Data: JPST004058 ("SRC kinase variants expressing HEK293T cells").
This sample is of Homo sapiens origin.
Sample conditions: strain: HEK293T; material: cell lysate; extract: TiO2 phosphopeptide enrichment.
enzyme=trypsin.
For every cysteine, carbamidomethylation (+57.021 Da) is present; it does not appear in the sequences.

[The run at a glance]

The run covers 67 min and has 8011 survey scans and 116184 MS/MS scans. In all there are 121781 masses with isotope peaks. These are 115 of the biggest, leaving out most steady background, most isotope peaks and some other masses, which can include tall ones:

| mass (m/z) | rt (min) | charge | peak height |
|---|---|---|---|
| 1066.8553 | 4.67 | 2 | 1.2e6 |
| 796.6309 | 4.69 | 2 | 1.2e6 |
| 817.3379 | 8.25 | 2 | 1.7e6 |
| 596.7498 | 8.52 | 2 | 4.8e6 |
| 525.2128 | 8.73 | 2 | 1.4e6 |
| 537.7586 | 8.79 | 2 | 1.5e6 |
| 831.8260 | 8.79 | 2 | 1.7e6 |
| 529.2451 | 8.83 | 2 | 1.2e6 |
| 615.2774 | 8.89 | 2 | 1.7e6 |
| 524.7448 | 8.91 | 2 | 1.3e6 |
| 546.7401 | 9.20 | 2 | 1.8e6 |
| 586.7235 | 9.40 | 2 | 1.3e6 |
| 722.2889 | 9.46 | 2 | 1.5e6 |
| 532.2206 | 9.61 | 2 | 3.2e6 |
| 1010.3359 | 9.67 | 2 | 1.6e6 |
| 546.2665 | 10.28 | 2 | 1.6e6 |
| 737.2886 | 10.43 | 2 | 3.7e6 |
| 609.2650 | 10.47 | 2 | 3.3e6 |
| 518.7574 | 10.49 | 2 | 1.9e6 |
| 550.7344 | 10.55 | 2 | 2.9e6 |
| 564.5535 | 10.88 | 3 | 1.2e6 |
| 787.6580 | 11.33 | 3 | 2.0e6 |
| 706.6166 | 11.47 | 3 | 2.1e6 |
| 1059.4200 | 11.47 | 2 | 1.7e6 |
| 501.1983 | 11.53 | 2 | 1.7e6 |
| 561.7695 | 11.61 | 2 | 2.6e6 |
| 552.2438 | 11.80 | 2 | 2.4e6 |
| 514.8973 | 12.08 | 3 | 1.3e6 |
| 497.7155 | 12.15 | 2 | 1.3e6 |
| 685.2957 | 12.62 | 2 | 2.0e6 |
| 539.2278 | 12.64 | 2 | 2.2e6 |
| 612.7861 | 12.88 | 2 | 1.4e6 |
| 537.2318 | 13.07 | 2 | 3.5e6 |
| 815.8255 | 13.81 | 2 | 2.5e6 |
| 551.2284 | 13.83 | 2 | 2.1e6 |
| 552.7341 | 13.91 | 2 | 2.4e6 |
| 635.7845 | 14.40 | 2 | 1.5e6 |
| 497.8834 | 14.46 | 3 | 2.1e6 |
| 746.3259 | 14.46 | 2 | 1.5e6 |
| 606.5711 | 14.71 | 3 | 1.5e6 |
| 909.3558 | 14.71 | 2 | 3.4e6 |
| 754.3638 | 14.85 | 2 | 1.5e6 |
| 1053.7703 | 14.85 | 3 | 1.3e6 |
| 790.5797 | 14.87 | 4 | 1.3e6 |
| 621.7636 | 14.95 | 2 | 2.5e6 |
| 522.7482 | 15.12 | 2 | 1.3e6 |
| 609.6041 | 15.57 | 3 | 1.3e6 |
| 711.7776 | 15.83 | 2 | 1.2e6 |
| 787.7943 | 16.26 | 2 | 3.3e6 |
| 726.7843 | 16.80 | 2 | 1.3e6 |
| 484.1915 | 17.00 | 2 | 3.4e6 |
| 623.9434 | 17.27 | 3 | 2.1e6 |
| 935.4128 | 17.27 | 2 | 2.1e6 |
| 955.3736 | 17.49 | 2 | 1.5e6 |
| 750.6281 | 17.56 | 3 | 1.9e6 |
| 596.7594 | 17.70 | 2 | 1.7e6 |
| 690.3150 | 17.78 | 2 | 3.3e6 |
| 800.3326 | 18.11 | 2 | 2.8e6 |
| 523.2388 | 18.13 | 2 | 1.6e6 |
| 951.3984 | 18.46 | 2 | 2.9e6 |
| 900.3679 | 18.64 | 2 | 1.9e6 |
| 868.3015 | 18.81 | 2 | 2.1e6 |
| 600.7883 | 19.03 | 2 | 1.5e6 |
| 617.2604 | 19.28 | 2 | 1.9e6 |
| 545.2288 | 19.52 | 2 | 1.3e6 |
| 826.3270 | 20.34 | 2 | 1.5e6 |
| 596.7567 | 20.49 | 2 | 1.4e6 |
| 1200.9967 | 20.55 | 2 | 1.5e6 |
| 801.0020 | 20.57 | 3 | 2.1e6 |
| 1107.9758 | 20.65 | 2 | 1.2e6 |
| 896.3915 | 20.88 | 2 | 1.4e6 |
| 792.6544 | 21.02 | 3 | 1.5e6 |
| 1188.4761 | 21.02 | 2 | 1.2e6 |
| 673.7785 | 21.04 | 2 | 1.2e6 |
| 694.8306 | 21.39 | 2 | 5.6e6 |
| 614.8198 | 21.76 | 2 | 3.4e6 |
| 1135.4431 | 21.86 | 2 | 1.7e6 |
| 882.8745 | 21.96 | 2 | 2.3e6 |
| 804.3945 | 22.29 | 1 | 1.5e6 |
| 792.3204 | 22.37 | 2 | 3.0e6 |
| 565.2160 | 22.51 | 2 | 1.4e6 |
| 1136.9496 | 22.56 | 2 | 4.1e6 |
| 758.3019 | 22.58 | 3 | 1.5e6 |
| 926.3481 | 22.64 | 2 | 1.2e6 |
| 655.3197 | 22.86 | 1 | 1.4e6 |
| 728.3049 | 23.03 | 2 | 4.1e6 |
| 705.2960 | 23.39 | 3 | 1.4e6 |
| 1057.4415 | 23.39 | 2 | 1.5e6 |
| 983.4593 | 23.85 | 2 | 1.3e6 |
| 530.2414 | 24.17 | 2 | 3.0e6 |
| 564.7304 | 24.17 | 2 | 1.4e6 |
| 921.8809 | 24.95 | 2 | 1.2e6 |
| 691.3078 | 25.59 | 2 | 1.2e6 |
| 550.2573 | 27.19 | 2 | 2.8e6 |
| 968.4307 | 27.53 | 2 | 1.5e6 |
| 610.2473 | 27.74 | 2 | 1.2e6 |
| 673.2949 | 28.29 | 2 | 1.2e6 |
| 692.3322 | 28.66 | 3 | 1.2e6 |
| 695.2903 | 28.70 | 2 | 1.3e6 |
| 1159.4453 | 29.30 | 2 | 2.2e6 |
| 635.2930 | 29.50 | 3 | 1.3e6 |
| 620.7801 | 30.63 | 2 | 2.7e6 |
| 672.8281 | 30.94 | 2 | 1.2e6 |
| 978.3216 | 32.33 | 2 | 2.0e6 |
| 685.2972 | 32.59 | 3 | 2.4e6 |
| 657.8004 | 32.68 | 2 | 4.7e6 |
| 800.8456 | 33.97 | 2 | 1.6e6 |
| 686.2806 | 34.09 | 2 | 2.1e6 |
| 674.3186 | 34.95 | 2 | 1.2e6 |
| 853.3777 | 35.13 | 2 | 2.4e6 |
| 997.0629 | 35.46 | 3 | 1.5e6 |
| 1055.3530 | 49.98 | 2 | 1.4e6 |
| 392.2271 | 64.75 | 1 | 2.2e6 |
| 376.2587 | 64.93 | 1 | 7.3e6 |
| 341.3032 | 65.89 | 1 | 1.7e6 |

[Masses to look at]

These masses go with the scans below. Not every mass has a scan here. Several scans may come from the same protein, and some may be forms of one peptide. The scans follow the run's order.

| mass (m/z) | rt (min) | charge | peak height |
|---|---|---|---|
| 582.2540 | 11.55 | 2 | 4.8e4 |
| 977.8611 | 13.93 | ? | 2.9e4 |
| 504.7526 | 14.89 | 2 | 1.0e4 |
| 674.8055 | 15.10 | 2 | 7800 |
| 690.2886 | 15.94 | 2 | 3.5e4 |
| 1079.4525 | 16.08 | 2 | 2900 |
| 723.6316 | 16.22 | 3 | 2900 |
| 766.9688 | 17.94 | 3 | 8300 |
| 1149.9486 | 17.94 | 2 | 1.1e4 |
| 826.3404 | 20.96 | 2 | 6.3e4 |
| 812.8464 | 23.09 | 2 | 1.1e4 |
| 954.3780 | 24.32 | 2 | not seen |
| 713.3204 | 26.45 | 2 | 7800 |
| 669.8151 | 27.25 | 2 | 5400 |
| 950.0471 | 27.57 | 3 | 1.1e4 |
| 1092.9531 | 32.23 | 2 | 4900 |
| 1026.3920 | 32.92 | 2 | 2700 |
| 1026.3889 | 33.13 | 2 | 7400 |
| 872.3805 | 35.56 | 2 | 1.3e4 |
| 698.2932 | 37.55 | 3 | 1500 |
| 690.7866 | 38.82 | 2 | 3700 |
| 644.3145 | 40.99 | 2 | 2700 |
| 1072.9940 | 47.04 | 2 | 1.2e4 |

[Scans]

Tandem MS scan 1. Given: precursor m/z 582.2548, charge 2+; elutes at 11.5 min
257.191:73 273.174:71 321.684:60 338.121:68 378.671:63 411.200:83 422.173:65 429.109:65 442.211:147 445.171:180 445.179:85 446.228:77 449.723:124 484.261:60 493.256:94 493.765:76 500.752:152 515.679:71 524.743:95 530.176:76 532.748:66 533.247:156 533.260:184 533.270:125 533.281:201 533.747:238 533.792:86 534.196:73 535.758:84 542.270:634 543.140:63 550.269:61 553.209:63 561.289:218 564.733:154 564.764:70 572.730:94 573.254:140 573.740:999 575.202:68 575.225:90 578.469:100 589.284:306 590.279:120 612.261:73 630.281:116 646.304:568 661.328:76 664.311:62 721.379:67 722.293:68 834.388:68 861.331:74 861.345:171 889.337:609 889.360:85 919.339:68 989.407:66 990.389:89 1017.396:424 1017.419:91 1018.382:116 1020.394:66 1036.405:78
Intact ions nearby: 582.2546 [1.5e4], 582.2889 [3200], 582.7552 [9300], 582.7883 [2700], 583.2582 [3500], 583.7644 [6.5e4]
Matches:
  RGGGGGFGY(ph)QK | 99%
Annotation:
mz,ion
442.21,b6
445.17,b9²⁺
533.26,parent-H3PO4²⁺
561.29,a7
573.25,parent-H2O²⁺
573.74,parent-NH3²⁺
575.23,y4
589.28,b7
646.30,b8
722.29,y5
861.35,a9
889.34,b9
989.41,a10
1017.40,b10

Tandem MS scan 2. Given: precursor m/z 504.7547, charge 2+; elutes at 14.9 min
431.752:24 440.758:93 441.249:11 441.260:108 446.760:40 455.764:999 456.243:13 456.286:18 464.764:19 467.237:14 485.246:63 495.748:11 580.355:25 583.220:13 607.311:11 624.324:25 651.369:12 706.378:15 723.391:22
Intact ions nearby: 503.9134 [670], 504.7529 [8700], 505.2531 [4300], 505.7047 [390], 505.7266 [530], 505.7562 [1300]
Matches:
  GLVRPGS(ph)SR | 45%
  GLVRPGSS(ph)R | 40%
Annotation under the best match:
mz,ion
455.76,parent-H3PO4²⁺
467.24,y8-H2O²⁺
485.25,y5-H3PO4
495.75,parent-H2O²⁺
580.36,b6
583.22,y5

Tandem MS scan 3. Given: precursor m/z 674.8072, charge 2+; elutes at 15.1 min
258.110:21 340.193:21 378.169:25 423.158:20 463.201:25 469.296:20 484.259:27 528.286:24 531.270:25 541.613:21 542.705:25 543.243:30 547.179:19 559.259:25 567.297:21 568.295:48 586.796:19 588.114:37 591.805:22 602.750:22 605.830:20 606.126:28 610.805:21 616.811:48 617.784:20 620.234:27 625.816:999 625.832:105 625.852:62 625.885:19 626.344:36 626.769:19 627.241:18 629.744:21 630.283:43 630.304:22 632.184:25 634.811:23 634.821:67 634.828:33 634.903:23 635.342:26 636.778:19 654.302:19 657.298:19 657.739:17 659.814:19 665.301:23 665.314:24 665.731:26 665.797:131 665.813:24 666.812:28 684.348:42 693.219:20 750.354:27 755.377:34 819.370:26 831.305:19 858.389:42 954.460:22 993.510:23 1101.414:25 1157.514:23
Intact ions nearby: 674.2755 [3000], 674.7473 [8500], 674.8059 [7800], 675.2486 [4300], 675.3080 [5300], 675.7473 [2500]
Matches:
  SSGLRNS(ph)ATGYR | 85%
Annotation:
mz,ion
484.26,b5-NH3
559.26,y9²⁺
567.30,y5
625.82,parent-H3PO4²⁺
665.80,parent-H2O²⁺
684.35,b7-H3PO4
750.35,y7-H3PO4
755.38,b8-H3PO4
831.31,y7-NH3
1157.51,y10-NH3

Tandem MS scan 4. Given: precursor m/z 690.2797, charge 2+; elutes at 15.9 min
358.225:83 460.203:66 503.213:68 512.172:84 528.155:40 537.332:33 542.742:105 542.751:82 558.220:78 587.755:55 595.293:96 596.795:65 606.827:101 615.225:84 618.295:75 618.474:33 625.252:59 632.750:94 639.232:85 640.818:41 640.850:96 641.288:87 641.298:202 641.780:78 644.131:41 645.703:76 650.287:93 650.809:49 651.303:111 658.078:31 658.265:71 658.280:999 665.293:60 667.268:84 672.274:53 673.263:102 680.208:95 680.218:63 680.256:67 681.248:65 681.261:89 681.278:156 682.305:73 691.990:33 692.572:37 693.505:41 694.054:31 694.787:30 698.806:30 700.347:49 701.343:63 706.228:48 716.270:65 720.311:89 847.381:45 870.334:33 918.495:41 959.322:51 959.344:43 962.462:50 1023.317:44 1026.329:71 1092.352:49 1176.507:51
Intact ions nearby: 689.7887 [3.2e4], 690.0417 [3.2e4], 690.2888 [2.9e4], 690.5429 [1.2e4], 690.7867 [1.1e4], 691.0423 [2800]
Matches:
  ISRPMDM(ox)Y(ph)DR | 90%
Annotation:
mz,ion
512.17,y7²⁺
641.29,parent-H3PO4²⁺
658.28,parent-CH4SO²⁺
680.21,y4
681.28,parent-H2O²⁺
700.35,b6
847.38,b7
1023.32,y7

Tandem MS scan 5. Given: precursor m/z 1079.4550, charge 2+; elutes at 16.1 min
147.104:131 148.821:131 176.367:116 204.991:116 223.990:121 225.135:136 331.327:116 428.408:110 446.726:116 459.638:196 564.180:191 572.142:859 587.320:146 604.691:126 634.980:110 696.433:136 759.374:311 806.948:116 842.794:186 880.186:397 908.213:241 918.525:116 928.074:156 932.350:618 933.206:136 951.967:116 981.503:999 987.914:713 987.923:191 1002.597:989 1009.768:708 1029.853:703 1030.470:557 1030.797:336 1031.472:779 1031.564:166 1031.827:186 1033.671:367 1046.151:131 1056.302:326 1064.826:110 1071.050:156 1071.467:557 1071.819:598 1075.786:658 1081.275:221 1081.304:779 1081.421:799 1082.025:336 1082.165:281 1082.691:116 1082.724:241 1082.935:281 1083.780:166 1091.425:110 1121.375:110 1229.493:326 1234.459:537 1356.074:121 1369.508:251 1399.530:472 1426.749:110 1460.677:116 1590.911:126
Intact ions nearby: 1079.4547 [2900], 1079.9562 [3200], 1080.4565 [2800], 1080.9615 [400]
Matches: not identified

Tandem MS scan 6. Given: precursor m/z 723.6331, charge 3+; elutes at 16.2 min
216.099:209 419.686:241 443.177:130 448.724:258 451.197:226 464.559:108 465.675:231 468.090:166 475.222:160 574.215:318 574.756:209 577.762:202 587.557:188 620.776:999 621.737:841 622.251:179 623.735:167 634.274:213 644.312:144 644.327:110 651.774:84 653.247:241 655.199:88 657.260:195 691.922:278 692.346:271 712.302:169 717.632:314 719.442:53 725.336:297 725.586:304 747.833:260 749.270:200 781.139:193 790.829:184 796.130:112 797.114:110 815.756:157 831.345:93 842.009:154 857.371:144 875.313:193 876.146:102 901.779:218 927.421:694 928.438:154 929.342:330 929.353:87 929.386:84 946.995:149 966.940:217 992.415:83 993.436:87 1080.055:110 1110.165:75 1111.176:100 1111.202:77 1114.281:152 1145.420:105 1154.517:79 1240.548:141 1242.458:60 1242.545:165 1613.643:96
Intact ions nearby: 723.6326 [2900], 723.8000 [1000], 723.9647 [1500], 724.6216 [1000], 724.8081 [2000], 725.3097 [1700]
Matches:
  SRSEPSPDAPESPSSCS(ph)PSK | 55%
  SRSEPSPDAPESPSS(ph)CSPSK | 15%
  SRSEPSPDAPESPSSCSPS(ph)K | 10%
  SRSEPSPDAPESPS(ph)SCSPSK | 5%
Annotation under the best match:
mz,ion
419.69,b8-H2O²⁺
620.78,b12²⁺
621.74,y11²⁺
644.31,b6
657.26,y12²⁺
717.63,parent-H2O³⁺
747.83,b15-NH3²⁺
927.42,b9
929.34,y8
1145.42,y10
1240.55,b12
1242.46,y11

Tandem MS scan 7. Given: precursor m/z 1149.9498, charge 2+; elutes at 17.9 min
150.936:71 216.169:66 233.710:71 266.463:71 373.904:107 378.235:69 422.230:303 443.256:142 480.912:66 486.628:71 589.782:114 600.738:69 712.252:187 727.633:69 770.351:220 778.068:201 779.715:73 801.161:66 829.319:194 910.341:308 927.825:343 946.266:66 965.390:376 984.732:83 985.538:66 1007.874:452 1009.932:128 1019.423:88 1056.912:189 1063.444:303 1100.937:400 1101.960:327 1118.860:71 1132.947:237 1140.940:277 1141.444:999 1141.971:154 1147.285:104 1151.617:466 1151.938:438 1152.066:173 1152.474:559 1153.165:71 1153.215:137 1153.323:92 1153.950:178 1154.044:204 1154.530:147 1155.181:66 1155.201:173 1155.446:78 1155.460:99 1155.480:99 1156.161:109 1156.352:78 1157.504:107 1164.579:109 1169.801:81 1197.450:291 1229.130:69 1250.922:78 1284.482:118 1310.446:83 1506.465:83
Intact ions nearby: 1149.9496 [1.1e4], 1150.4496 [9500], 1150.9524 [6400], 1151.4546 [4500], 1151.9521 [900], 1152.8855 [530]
Matches:
  VSTHSQEMDSGTEY(ph)GMGSSTK | 90%
Annotation:
mz,ion
422.23,y4
910.34,y8
1056.91,y19²⁺
1140.94,parent-H2O²⁺
1141.44,parent-NH3²⁺
1197.45,y11
1284.48,y12

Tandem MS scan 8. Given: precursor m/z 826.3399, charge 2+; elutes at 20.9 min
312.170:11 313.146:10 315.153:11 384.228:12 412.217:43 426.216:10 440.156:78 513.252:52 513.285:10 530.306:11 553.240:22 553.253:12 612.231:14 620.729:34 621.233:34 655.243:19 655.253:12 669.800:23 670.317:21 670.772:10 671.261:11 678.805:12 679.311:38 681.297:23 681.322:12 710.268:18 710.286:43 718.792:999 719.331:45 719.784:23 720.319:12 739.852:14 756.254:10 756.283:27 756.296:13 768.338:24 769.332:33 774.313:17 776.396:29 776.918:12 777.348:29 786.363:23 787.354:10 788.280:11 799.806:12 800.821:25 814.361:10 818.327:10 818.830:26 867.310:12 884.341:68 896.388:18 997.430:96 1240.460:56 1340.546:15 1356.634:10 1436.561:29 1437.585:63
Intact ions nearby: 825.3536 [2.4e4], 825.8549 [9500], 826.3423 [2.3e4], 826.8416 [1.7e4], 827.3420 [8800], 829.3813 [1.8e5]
Matches:
  SQPVY(ph)IQY(ph)SNHR | 90%
  SQPVY(ph)IQYS(ph)NHR | 10%
Annotation under the best match:
mz,ion
313.15,b3
412.22,b4
426.22,y3
440.16,internal-PVY(ph)
513.25,y4
553.24,internal-PVY(ph)I
620.73,y8²⁺
621.23,y8²⁺ 13C
655.25,b5
681.30,internal-PVY(ph)IQ
710.29,y10-NH3²⁺
718.79,y10²⁺
756.28,y5
768.34,b6
774.31,y11-NH3²⁺
777.35,parent-H3PO4²⁺
867.31,y6-NH3
884.34,y6
896.39,b7
997.43,y7
1240.46,y8
1436.56,y10

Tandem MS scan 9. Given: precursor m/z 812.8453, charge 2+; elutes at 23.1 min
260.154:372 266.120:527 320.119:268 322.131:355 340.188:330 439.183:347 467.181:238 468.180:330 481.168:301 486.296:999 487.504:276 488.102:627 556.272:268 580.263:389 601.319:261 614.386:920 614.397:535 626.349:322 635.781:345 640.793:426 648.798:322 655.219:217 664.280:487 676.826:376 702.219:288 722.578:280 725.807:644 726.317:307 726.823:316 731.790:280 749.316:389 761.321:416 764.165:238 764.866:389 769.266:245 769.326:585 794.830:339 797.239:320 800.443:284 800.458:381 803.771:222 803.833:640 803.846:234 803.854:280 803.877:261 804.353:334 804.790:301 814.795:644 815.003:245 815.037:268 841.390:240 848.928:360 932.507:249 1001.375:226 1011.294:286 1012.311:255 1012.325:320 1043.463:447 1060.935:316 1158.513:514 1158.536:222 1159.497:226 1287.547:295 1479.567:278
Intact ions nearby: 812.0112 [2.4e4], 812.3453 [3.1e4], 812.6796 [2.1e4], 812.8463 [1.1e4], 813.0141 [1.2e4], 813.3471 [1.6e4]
Matches:
  SSYEDY(ph)ADKPLEK | 99%
Annotation:
mz,ion
320.12,b3-H2O
340.19,internal-PLE
439.18,a4
467.18,b4
486.30,y4
614.39,y5
725.81,y11²⁺
769.33,y12²⁺
800.46,y7
803.83,parent-H2O²⁺
1011.29,b8
1043.46,y8
1158.51,y9
1287.55,y10

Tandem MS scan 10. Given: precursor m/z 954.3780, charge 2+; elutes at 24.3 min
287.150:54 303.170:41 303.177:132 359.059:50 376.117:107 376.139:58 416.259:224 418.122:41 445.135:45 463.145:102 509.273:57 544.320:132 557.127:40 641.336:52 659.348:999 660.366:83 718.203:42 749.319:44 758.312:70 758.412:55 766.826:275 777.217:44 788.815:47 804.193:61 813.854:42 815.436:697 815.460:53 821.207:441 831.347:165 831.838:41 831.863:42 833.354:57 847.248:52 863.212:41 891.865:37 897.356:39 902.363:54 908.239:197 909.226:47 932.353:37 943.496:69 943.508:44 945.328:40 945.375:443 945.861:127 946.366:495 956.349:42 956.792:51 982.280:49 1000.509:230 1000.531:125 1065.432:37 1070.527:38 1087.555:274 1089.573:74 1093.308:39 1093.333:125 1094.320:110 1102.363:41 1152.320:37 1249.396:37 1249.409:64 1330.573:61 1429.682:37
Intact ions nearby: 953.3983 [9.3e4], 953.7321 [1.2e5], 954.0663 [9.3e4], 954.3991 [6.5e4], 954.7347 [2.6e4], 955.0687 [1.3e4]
Matches:
  DMESDY(ph)SGQGVDQLQR | 99%
Annotation:
mz,ion
303.18,y2
376.12,b3
416.26,y3
445.14,b4-H2O
463.15,b4
544.32,y4
641.34,y5-H2O
659.35,y5
758.31,y13-NH3²⁺
758.41,y6
766.83,y13²⁺
815.44,y7
821.21,b6
831.35,y14²⁺
908.24,b7
943.50,y8
945.38,parent-H2O²⁺
945.86,parent-NH3²⁺
1000.51,y9
1070.53,y10-NH3
1087.56,y10
1093.31,b9
1249.41,b11
1330.57,y11

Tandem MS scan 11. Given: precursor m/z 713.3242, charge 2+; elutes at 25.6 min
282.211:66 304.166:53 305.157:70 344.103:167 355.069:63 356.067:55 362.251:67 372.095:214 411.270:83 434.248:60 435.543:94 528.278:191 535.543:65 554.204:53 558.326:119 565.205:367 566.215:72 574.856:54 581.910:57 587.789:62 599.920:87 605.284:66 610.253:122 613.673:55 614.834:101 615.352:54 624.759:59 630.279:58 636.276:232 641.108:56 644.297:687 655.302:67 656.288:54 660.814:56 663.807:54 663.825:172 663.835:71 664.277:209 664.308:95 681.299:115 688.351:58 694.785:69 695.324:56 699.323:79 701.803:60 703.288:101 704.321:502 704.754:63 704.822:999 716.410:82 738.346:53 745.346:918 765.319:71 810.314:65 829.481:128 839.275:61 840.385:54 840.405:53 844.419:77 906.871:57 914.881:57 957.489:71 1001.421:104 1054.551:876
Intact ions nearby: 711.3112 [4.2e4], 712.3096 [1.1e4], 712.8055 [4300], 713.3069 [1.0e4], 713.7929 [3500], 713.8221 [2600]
Matches:
  QY(ph)PLVTPNEER | 99%
Annotation:
mz,ion
344.10,a2
355.07,b2-NH3
372.10,b2
565.21,b4-NH3
644.30,y5
664.28,b5-NH3
681.30,b5
704.32,parent-H2O²⁺
745.35,y6
765.32,b6-NH3
844.42,y7
957.49,y8
1054.55,y9

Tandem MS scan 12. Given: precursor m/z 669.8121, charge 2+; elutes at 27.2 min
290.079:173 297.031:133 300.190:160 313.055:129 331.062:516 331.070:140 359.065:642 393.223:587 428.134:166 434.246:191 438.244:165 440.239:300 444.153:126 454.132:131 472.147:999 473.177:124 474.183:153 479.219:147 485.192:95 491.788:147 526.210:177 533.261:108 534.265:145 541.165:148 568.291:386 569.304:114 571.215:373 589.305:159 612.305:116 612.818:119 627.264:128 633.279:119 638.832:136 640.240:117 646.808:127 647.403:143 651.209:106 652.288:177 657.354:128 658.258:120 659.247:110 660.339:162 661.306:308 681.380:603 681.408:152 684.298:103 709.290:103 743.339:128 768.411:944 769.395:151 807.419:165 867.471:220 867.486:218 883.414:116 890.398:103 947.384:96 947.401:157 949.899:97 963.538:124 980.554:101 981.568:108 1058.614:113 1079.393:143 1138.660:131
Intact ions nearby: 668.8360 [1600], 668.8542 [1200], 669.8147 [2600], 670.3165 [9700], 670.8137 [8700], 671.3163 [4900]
Matches:
  DY(ph)LVSLQHQR | 99%
Annotation:
mz,ion
300.19,internal-LVS
331.07,a2
359.07,b2
434.25,y7²⁺
440.24,y3
444.15,a3
454.13,b3-H2O
472.15,b3
568.29,y4
571.22,b4
612.31,y9²⁺
640.24,b5-H2O
658.26,b5
661.31,parent-NH3²⁺
681.38,y5
768.41,y6
867.49,y7
963.54,y8-NH3
980.55,y8

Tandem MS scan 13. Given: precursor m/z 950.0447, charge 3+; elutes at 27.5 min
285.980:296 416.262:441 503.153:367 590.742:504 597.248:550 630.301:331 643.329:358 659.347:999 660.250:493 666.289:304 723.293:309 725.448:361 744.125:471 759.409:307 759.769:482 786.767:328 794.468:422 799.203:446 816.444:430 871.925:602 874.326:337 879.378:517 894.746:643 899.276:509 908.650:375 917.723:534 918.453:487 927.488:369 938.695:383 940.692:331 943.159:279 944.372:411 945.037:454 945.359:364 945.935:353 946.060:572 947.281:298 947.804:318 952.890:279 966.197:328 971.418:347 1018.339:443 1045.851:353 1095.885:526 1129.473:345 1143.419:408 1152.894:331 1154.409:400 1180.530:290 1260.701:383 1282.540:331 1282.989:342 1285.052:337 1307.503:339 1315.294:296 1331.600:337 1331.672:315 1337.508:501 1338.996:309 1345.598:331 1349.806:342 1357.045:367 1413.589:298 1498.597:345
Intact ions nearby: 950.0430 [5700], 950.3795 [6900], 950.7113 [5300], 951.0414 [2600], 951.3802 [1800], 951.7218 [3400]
Matches:
  HFGAEY(ph)RDMESDY(ph)SGQGVDQLQR | 85%
Annotation:
mz,ion
416.26,y3
659.35,y5
723.29,y12²⁺
759.77,b12²⁺
944.37,parent-NH3³⁺
945.36,y16-H2O²⁺
1045.85,b17²⁺
1152.89,b19²⁺
1337.51,b22²⁺

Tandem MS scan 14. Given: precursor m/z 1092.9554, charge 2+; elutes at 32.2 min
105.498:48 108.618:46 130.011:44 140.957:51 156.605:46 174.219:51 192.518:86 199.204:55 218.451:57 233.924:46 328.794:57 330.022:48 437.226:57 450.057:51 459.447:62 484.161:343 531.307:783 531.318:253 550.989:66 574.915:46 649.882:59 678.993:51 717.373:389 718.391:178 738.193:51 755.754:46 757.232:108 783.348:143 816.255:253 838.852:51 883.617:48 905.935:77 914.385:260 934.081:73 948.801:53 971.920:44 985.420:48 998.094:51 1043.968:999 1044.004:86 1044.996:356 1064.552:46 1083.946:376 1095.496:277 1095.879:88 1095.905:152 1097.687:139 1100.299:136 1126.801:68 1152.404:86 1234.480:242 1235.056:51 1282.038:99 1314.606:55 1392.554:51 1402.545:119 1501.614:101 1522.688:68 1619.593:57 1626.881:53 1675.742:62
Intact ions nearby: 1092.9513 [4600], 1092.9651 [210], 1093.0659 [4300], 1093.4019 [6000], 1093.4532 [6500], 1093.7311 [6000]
Matches:
  KGS(ph)MISVMSS(ph)EGNADTPVSK | 50%
  KGS(ph)MISVMS(ph)SEGNADTPVSK | 30%
Annotation under the best match:
mz,ion
484.16,b4
531.32,y5
717.37,y7
783.35,b7
914.39,b8
1043.97,parent-H3PO4²⁺
1083.95,parent-H2O²⁺
1402.55,y13
1501.61,y14

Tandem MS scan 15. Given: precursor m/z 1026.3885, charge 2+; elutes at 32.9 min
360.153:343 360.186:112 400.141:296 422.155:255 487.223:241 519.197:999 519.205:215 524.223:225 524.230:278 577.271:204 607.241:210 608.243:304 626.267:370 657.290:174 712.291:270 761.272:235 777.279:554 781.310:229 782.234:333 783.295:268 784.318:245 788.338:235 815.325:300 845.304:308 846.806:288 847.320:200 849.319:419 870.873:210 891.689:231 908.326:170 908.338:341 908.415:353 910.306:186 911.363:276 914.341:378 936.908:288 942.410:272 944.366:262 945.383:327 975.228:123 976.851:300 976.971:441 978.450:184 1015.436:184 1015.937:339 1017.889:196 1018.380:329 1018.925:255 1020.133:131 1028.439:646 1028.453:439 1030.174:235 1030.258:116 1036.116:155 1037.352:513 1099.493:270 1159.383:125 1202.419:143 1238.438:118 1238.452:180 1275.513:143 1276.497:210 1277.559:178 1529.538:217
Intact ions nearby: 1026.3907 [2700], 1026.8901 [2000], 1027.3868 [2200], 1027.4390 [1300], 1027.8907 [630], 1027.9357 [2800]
Matches:
  VMEYEYEAEMEETY(ph)R | 99%
Annotation:
mz,ion
360.15,b3
422.16,internal-EYE
519.20,y3
777.28,y5
815.33,b6
846.81,y12²⁺
908.33,y6
944.37,b7
976.85,y14²⁺
1017.89,parent-NH3²⁺
1037.35,y7
1275.51,b10
1529.54,y11

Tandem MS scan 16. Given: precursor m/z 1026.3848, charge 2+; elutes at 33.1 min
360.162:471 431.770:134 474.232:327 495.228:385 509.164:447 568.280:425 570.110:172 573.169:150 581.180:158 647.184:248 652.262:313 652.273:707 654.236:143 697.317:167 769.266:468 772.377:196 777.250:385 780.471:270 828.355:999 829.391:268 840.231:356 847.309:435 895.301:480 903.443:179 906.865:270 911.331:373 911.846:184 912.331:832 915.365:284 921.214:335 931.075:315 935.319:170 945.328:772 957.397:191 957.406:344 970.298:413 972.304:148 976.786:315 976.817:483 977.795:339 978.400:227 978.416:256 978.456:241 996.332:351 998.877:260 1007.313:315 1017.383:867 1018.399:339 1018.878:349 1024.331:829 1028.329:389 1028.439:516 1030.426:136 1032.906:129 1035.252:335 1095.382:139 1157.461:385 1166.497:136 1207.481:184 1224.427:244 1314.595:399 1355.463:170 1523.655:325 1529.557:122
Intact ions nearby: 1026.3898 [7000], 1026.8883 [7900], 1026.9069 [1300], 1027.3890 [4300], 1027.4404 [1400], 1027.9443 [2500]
Matches:
  VMEYEY(ph)EAEMEETYR | 99%
Annotation:
mz,ion
360.16,b3
568.28,y4
652.26,b5
697.32,y5
828.36,y6
895.30,b6
911.33,y13²⁺
957.40,y7
1017.38,parent-H2O²⁺
1024.33,b7
1028.44,y8
1095.38,b8
1157.46,y9
1224.43,b9
1355.46,b10
1529.56,y11

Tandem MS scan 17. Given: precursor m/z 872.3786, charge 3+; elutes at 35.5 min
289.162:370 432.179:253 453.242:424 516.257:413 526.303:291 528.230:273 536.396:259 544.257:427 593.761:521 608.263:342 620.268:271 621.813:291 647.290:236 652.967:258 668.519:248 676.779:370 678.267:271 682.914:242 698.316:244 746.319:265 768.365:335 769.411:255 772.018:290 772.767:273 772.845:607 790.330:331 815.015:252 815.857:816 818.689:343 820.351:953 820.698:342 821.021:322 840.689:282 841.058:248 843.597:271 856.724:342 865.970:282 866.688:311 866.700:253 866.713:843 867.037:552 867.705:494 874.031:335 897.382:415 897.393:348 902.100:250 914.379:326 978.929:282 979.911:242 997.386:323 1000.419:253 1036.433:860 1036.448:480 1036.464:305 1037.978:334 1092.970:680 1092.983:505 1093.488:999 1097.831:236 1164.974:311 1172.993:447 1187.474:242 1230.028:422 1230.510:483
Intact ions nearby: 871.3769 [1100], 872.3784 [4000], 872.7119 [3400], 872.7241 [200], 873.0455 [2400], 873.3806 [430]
Matches:
  GVNCIDYYSGGDKPY(ph)LISGADDR | 90%
Annotation:
mz,ion
544.26,b5
593.76,y10²⁺
620.27,y6
815.86,y15²⁺
820.35,y21³⁺
866.70,parent-NH3³⁺
867.04,parent-NH3³⁺ 13C
897.39,y16²⁺
978.93,y17²⁺
1036.43,y18²⁺
1092.98,y19²⁺
1093.49,y19²⁺ 13C
1172.99,y20²⁺
1230.03,y21²⁺

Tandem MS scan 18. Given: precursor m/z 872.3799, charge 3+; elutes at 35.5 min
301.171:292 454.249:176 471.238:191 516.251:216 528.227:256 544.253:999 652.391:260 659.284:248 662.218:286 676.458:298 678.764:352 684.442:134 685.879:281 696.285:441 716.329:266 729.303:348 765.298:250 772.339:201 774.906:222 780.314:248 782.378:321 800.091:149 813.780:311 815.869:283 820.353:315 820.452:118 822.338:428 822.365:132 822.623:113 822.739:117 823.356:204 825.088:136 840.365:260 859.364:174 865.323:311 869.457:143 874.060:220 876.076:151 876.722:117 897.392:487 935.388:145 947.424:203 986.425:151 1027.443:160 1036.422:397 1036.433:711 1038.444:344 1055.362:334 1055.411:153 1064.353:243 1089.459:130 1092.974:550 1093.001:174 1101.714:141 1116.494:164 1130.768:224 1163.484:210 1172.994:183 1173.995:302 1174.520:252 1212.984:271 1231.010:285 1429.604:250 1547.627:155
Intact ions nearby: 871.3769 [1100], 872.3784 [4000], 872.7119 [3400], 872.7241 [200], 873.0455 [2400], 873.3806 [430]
The same precursor as scan 17 and at about the same time. The peaks in common include scan 17's b5, y15²⁺, y16²⁺, y18²⁺, y19²⁺ and y20²⁺.
Matches:
  GVNCIDYYSGGDKPY(ph)LISGADDR | 90%
Annotation:
mz,ion
544.25,b5
659.28,b6
716.33,y7-NH3
772.34,y14²⁺
815.87,y15²⁺
822.34,b7
897.39,y16²⁺
1027.44,y18-H2O²⁺
1036.43,y18²⁺
1055.41,b9-NH3
1089.46,y9
1092.97,y19²⁺
1163.48,b21²⁺
1172.99,y20²⁺
1429.60,b13

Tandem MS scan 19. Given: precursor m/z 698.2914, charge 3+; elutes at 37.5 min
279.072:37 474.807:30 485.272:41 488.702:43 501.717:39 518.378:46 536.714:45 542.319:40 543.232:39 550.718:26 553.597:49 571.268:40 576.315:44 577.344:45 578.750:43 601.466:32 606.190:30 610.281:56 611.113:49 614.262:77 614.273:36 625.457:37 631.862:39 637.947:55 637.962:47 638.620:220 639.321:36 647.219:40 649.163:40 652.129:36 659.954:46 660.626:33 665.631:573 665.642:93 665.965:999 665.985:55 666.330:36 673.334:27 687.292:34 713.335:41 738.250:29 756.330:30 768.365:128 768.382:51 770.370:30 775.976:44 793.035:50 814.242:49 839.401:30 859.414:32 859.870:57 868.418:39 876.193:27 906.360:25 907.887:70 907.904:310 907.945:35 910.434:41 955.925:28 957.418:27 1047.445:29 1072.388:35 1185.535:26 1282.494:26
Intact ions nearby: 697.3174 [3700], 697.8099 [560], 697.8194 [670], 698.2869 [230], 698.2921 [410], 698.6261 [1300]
Matches:
  T(ph)PPGLQHEY(ph)AAPADYFR | 90%
Annotation:
mz,ion
279.07,b2
543.23,b9-H3PO4²⁺
576.32,b6-H3PO4
578.75,b10-H3PO4²⁺
614.26,b11-H3PO4²⁺
637.95,y16³⁺
665.63,parent-H3PO4³⁺
665.97,parent-H3PO4³⁺ 13C
768.37,y6
839.40,y7
907.90,y15²⁺
910.43,y8
1282.49,y10

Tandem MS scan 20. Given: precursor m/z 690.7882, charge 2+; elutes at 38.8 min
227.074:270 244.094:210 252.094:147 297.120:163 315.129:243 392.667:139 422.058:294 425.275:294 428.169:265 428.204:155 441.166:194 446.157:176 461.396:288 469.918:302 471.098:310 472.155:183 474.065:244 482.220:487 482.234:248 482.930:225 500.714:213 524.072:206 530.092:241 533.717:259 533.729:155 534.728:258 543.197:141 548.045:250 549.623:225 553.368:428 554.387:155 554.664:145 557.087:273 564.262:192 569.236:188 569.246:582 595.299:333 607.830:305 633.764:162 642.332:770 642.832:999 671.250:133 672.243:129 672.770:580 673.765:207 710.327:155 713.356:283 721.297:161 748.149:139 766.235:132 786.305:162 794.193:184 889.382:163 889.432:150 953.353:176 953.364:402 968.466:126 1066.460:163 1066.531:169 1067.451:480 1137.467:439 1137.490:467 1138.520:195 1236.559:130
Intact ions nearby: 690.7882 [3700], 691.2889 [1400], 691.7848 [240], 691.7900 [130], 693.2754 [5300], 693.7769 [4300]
Matches:
  NEALY(ph)DICFR | 99%
Annotation:
mz,ion
244.09,b2
297.12,b3-H2O
315.13,b3
482.22,y3
533.73,y7²⁺
569.25,y8²⁺
595.30,y4
633.76,y9²⁺
671.25,b5
710.33,y5
953.35,y6
1066.46,y7
1137.49,y8

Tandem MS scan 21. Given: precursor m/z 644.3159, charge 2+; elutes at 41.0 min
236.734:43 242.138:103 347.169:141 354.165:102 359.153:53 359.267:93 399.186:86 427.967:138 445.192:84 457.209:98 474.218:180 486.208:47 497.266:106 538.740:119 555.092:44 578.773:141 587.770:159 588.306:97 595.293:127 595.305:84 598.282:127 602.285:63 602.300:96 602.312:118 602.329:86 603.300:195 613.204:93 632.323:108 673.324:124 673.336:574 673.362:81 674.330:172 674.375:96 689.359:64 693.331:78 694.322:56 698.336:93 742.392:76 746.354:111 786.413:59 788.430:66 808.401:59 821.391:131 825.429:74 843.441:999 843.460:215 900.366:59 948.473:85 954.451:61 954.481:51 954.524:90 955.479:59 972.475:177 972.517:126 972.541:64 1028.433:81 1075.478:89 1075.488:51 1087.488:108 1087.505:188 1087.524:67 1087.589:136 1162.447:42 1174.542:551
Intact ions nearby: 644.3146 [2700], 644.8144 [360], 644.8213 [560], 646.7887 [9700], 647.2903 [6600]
Matches:
  ISDEGIAY(ph)LVK | 99%
Annotation:
mz,ion
359.27,y3
445.19,b4
578.77,y10-H2O²⁺
587.77,y10²⁺
602.30,y4
673.34,y5
786.41,y6
843.44,y7
954.48,y8-H2O
955.48,y8-H2O 13C
972.48,y8
1087.51,y9
1174.54,y10

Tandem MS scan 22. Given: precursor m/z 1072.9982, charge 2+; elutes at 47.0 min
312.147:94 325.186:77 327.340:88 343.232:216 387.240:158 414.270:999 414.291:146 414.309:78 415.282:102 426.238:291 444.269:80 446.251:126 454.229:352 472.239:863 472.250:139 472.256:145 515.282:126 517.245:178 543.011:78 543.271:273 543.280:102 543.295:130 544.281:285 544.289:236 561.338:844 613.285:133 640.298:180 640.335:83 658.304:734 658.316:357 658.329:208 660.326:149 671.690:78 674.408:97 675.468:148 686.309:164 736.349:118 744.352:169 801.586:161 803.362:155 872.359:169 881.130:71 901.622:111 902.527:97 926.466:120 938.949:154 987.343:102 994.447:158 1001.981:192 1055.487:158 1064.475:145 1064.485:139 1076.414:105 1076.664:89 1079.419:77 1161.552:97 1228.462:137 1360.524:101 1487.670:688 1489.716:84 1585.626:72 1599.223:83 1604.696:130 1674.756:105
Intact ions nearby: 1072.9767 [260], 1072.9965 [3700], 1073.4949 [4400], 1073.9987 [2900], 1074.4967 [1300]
Matches:
  AAESLADPTEY(ph)ENLFPGLK | 85%
Annotation:
mz,ion
414.27,y4
454.23,b5-H2O
472.24,b5
472.26,internal-NLFP
515.28,a6
543.28,b6
561.34,y5
640.30,b7-H2O
658.30,b7
744.35,y12²⁺
1064.48,parent-NH3²⁺
1228.46,b11
1487.67,y12

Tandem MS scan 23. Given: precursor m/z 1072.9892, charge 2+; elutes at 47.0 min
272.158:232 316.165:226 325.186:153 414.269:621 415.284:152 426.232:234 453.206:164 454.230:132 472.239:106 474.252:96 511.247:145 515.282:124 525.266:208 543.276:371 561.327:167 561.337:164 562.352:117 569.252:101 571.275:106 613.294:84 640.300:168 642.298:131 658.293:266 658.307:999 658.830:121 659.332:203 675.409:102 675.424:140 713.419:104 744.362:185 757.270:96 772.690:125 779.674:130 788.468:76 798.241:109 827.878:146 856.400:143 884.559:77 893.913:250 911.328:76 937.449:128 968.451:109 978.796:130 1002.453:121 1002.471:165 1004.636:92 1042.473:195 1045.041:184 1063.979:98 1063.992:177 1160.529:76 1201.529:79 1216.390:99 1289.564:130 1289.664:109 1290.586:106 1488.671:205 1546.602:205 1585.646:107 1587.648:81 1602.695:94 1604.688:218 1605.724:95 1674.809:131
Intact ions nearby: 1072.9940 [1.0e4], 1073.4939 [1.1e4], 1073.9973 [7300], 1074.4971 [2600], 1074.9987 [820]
Same precursor as scan 22 and at about the same time. The peaks in common include scan 22's b5, b6, b7, y4 and y5.
Matches:
  AAESLADPTEY(ph)ENLFPGLK | 99%
Annotation:
mz,ion
272.16,internal-SLA
414.27,y4
454.23,b5-H2O
472.24,b5
515.28,a6
525.27,b6-H2O
543.28,b6
561.34,y5
640.30,b7-H2O
658.31,b7
788.47,y7
856.40,b9
893.91,y15²⁺
1063.99,parent-H2O²⁺
1160.53,y9
1289.56,y10
1602.70,y13

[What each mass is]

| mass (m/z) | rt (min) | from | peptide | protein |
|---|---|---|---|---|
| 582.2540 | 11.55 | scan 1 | RGGGGGFGY(ph)QK | DDX18 |
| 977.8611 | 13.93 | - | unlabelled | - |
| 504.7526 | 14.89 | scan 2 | GLVRPGS(ph)SR (site uncertain) | YLPM1 |
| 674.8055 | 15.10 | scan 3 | SSGLRNS(ph)ATGYR | LNPEP |
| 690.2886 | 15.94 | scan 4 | ISRPMDM(ox)Y(ph)DR | YLPM1 |
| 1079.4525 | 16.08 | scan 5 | unlabelled | - |
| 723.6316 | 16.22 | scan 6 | SRSEPSPDAPESPSSCS(ph)PSK (site uncertain) | NHSL1 |
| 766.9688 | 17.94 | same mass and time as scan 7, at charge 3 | VSTHSQEMDSGTEY(ph)GMGSSTK | TNIK |
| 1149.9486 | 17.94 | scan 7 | VSTHSQEMDSGTEY(ph)GMGSSTK | TNIK |
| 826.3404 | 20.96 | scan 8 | SQPVY(ph)IQY(ph)SNHR (site uncertain) | PTBP3 |
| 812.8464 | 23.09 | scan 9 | SSYEDY(ph)ADKPLEK | BRD9 |
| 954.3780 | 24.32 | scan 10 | DMESDY(ph)SGQGVDQLQR | TYMS |
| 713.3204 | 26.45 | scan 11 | QY(ph)PLVTPNEER | COPB2 |
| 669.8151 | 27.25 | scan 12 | DY(ph)LVSLQHQR | TNIK |
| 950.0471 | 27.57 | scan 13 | HFGAEY(ph)RDMESDY(ph)SGQGVDQLQR | TYMS |
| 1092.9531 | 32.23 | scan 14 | KGS(ph)MISVMSS(ph)EGNADTPVSK (only a guess) | NF1, if the peptide is right |
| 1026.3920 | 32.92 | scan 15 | VMEYEYEAEMEETY(ph)R | YLPM1 |
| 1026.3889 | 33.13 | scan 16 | VMEYEY(ph)EAEMEETYR | YLPM1 |
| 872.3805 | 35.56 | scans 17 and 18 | GVNCIDYYSGGDKPY(ph)LISGADDR | COPB2 |
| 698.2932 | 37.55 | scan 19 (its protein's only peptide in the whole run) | T(ph)PPGLQHEY(ph)AAPADYFR | NUP58 (rests on one peptide) |
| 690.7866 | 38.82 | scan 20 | NEALY(ph)DICFR | TUBB4B (or a close relative) |
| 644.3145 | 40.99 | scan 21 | ISDEGIAY(ph)LVK | RFC4 |
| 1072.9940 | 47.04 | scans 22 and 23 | AAESLADPTEY(ph)ENLFPGLK | COPB2 |

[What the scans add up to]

- Scans 2, 4, 15 and 16: 3 peptides of YLP motif-containing protein 1 (YLPM1, P49750). These scans cover residues 1082-1090, 1293-1302 and 1896-1910 of its 2146 residues.
- Scans 7 and 12: 2 peptides of TRAF2 and NCK-interacting protein kinase (TNIK, Q9UKE5). These scans cover residues 498-507 and 950-970 of its 1360 residues.
- Scans 10 and 13: 2 peptides of Thymidylate synthase (TYMS, P04818). These scans cover residues 141-163 of its 313 residues.
- Scans 11, 17, 18, 22 and 23: 3 peptides of Coatomer subunit beta' (COPB2, P35606). These scans cover residues 187-209, 784-802 and 823-833 of its 906 residues.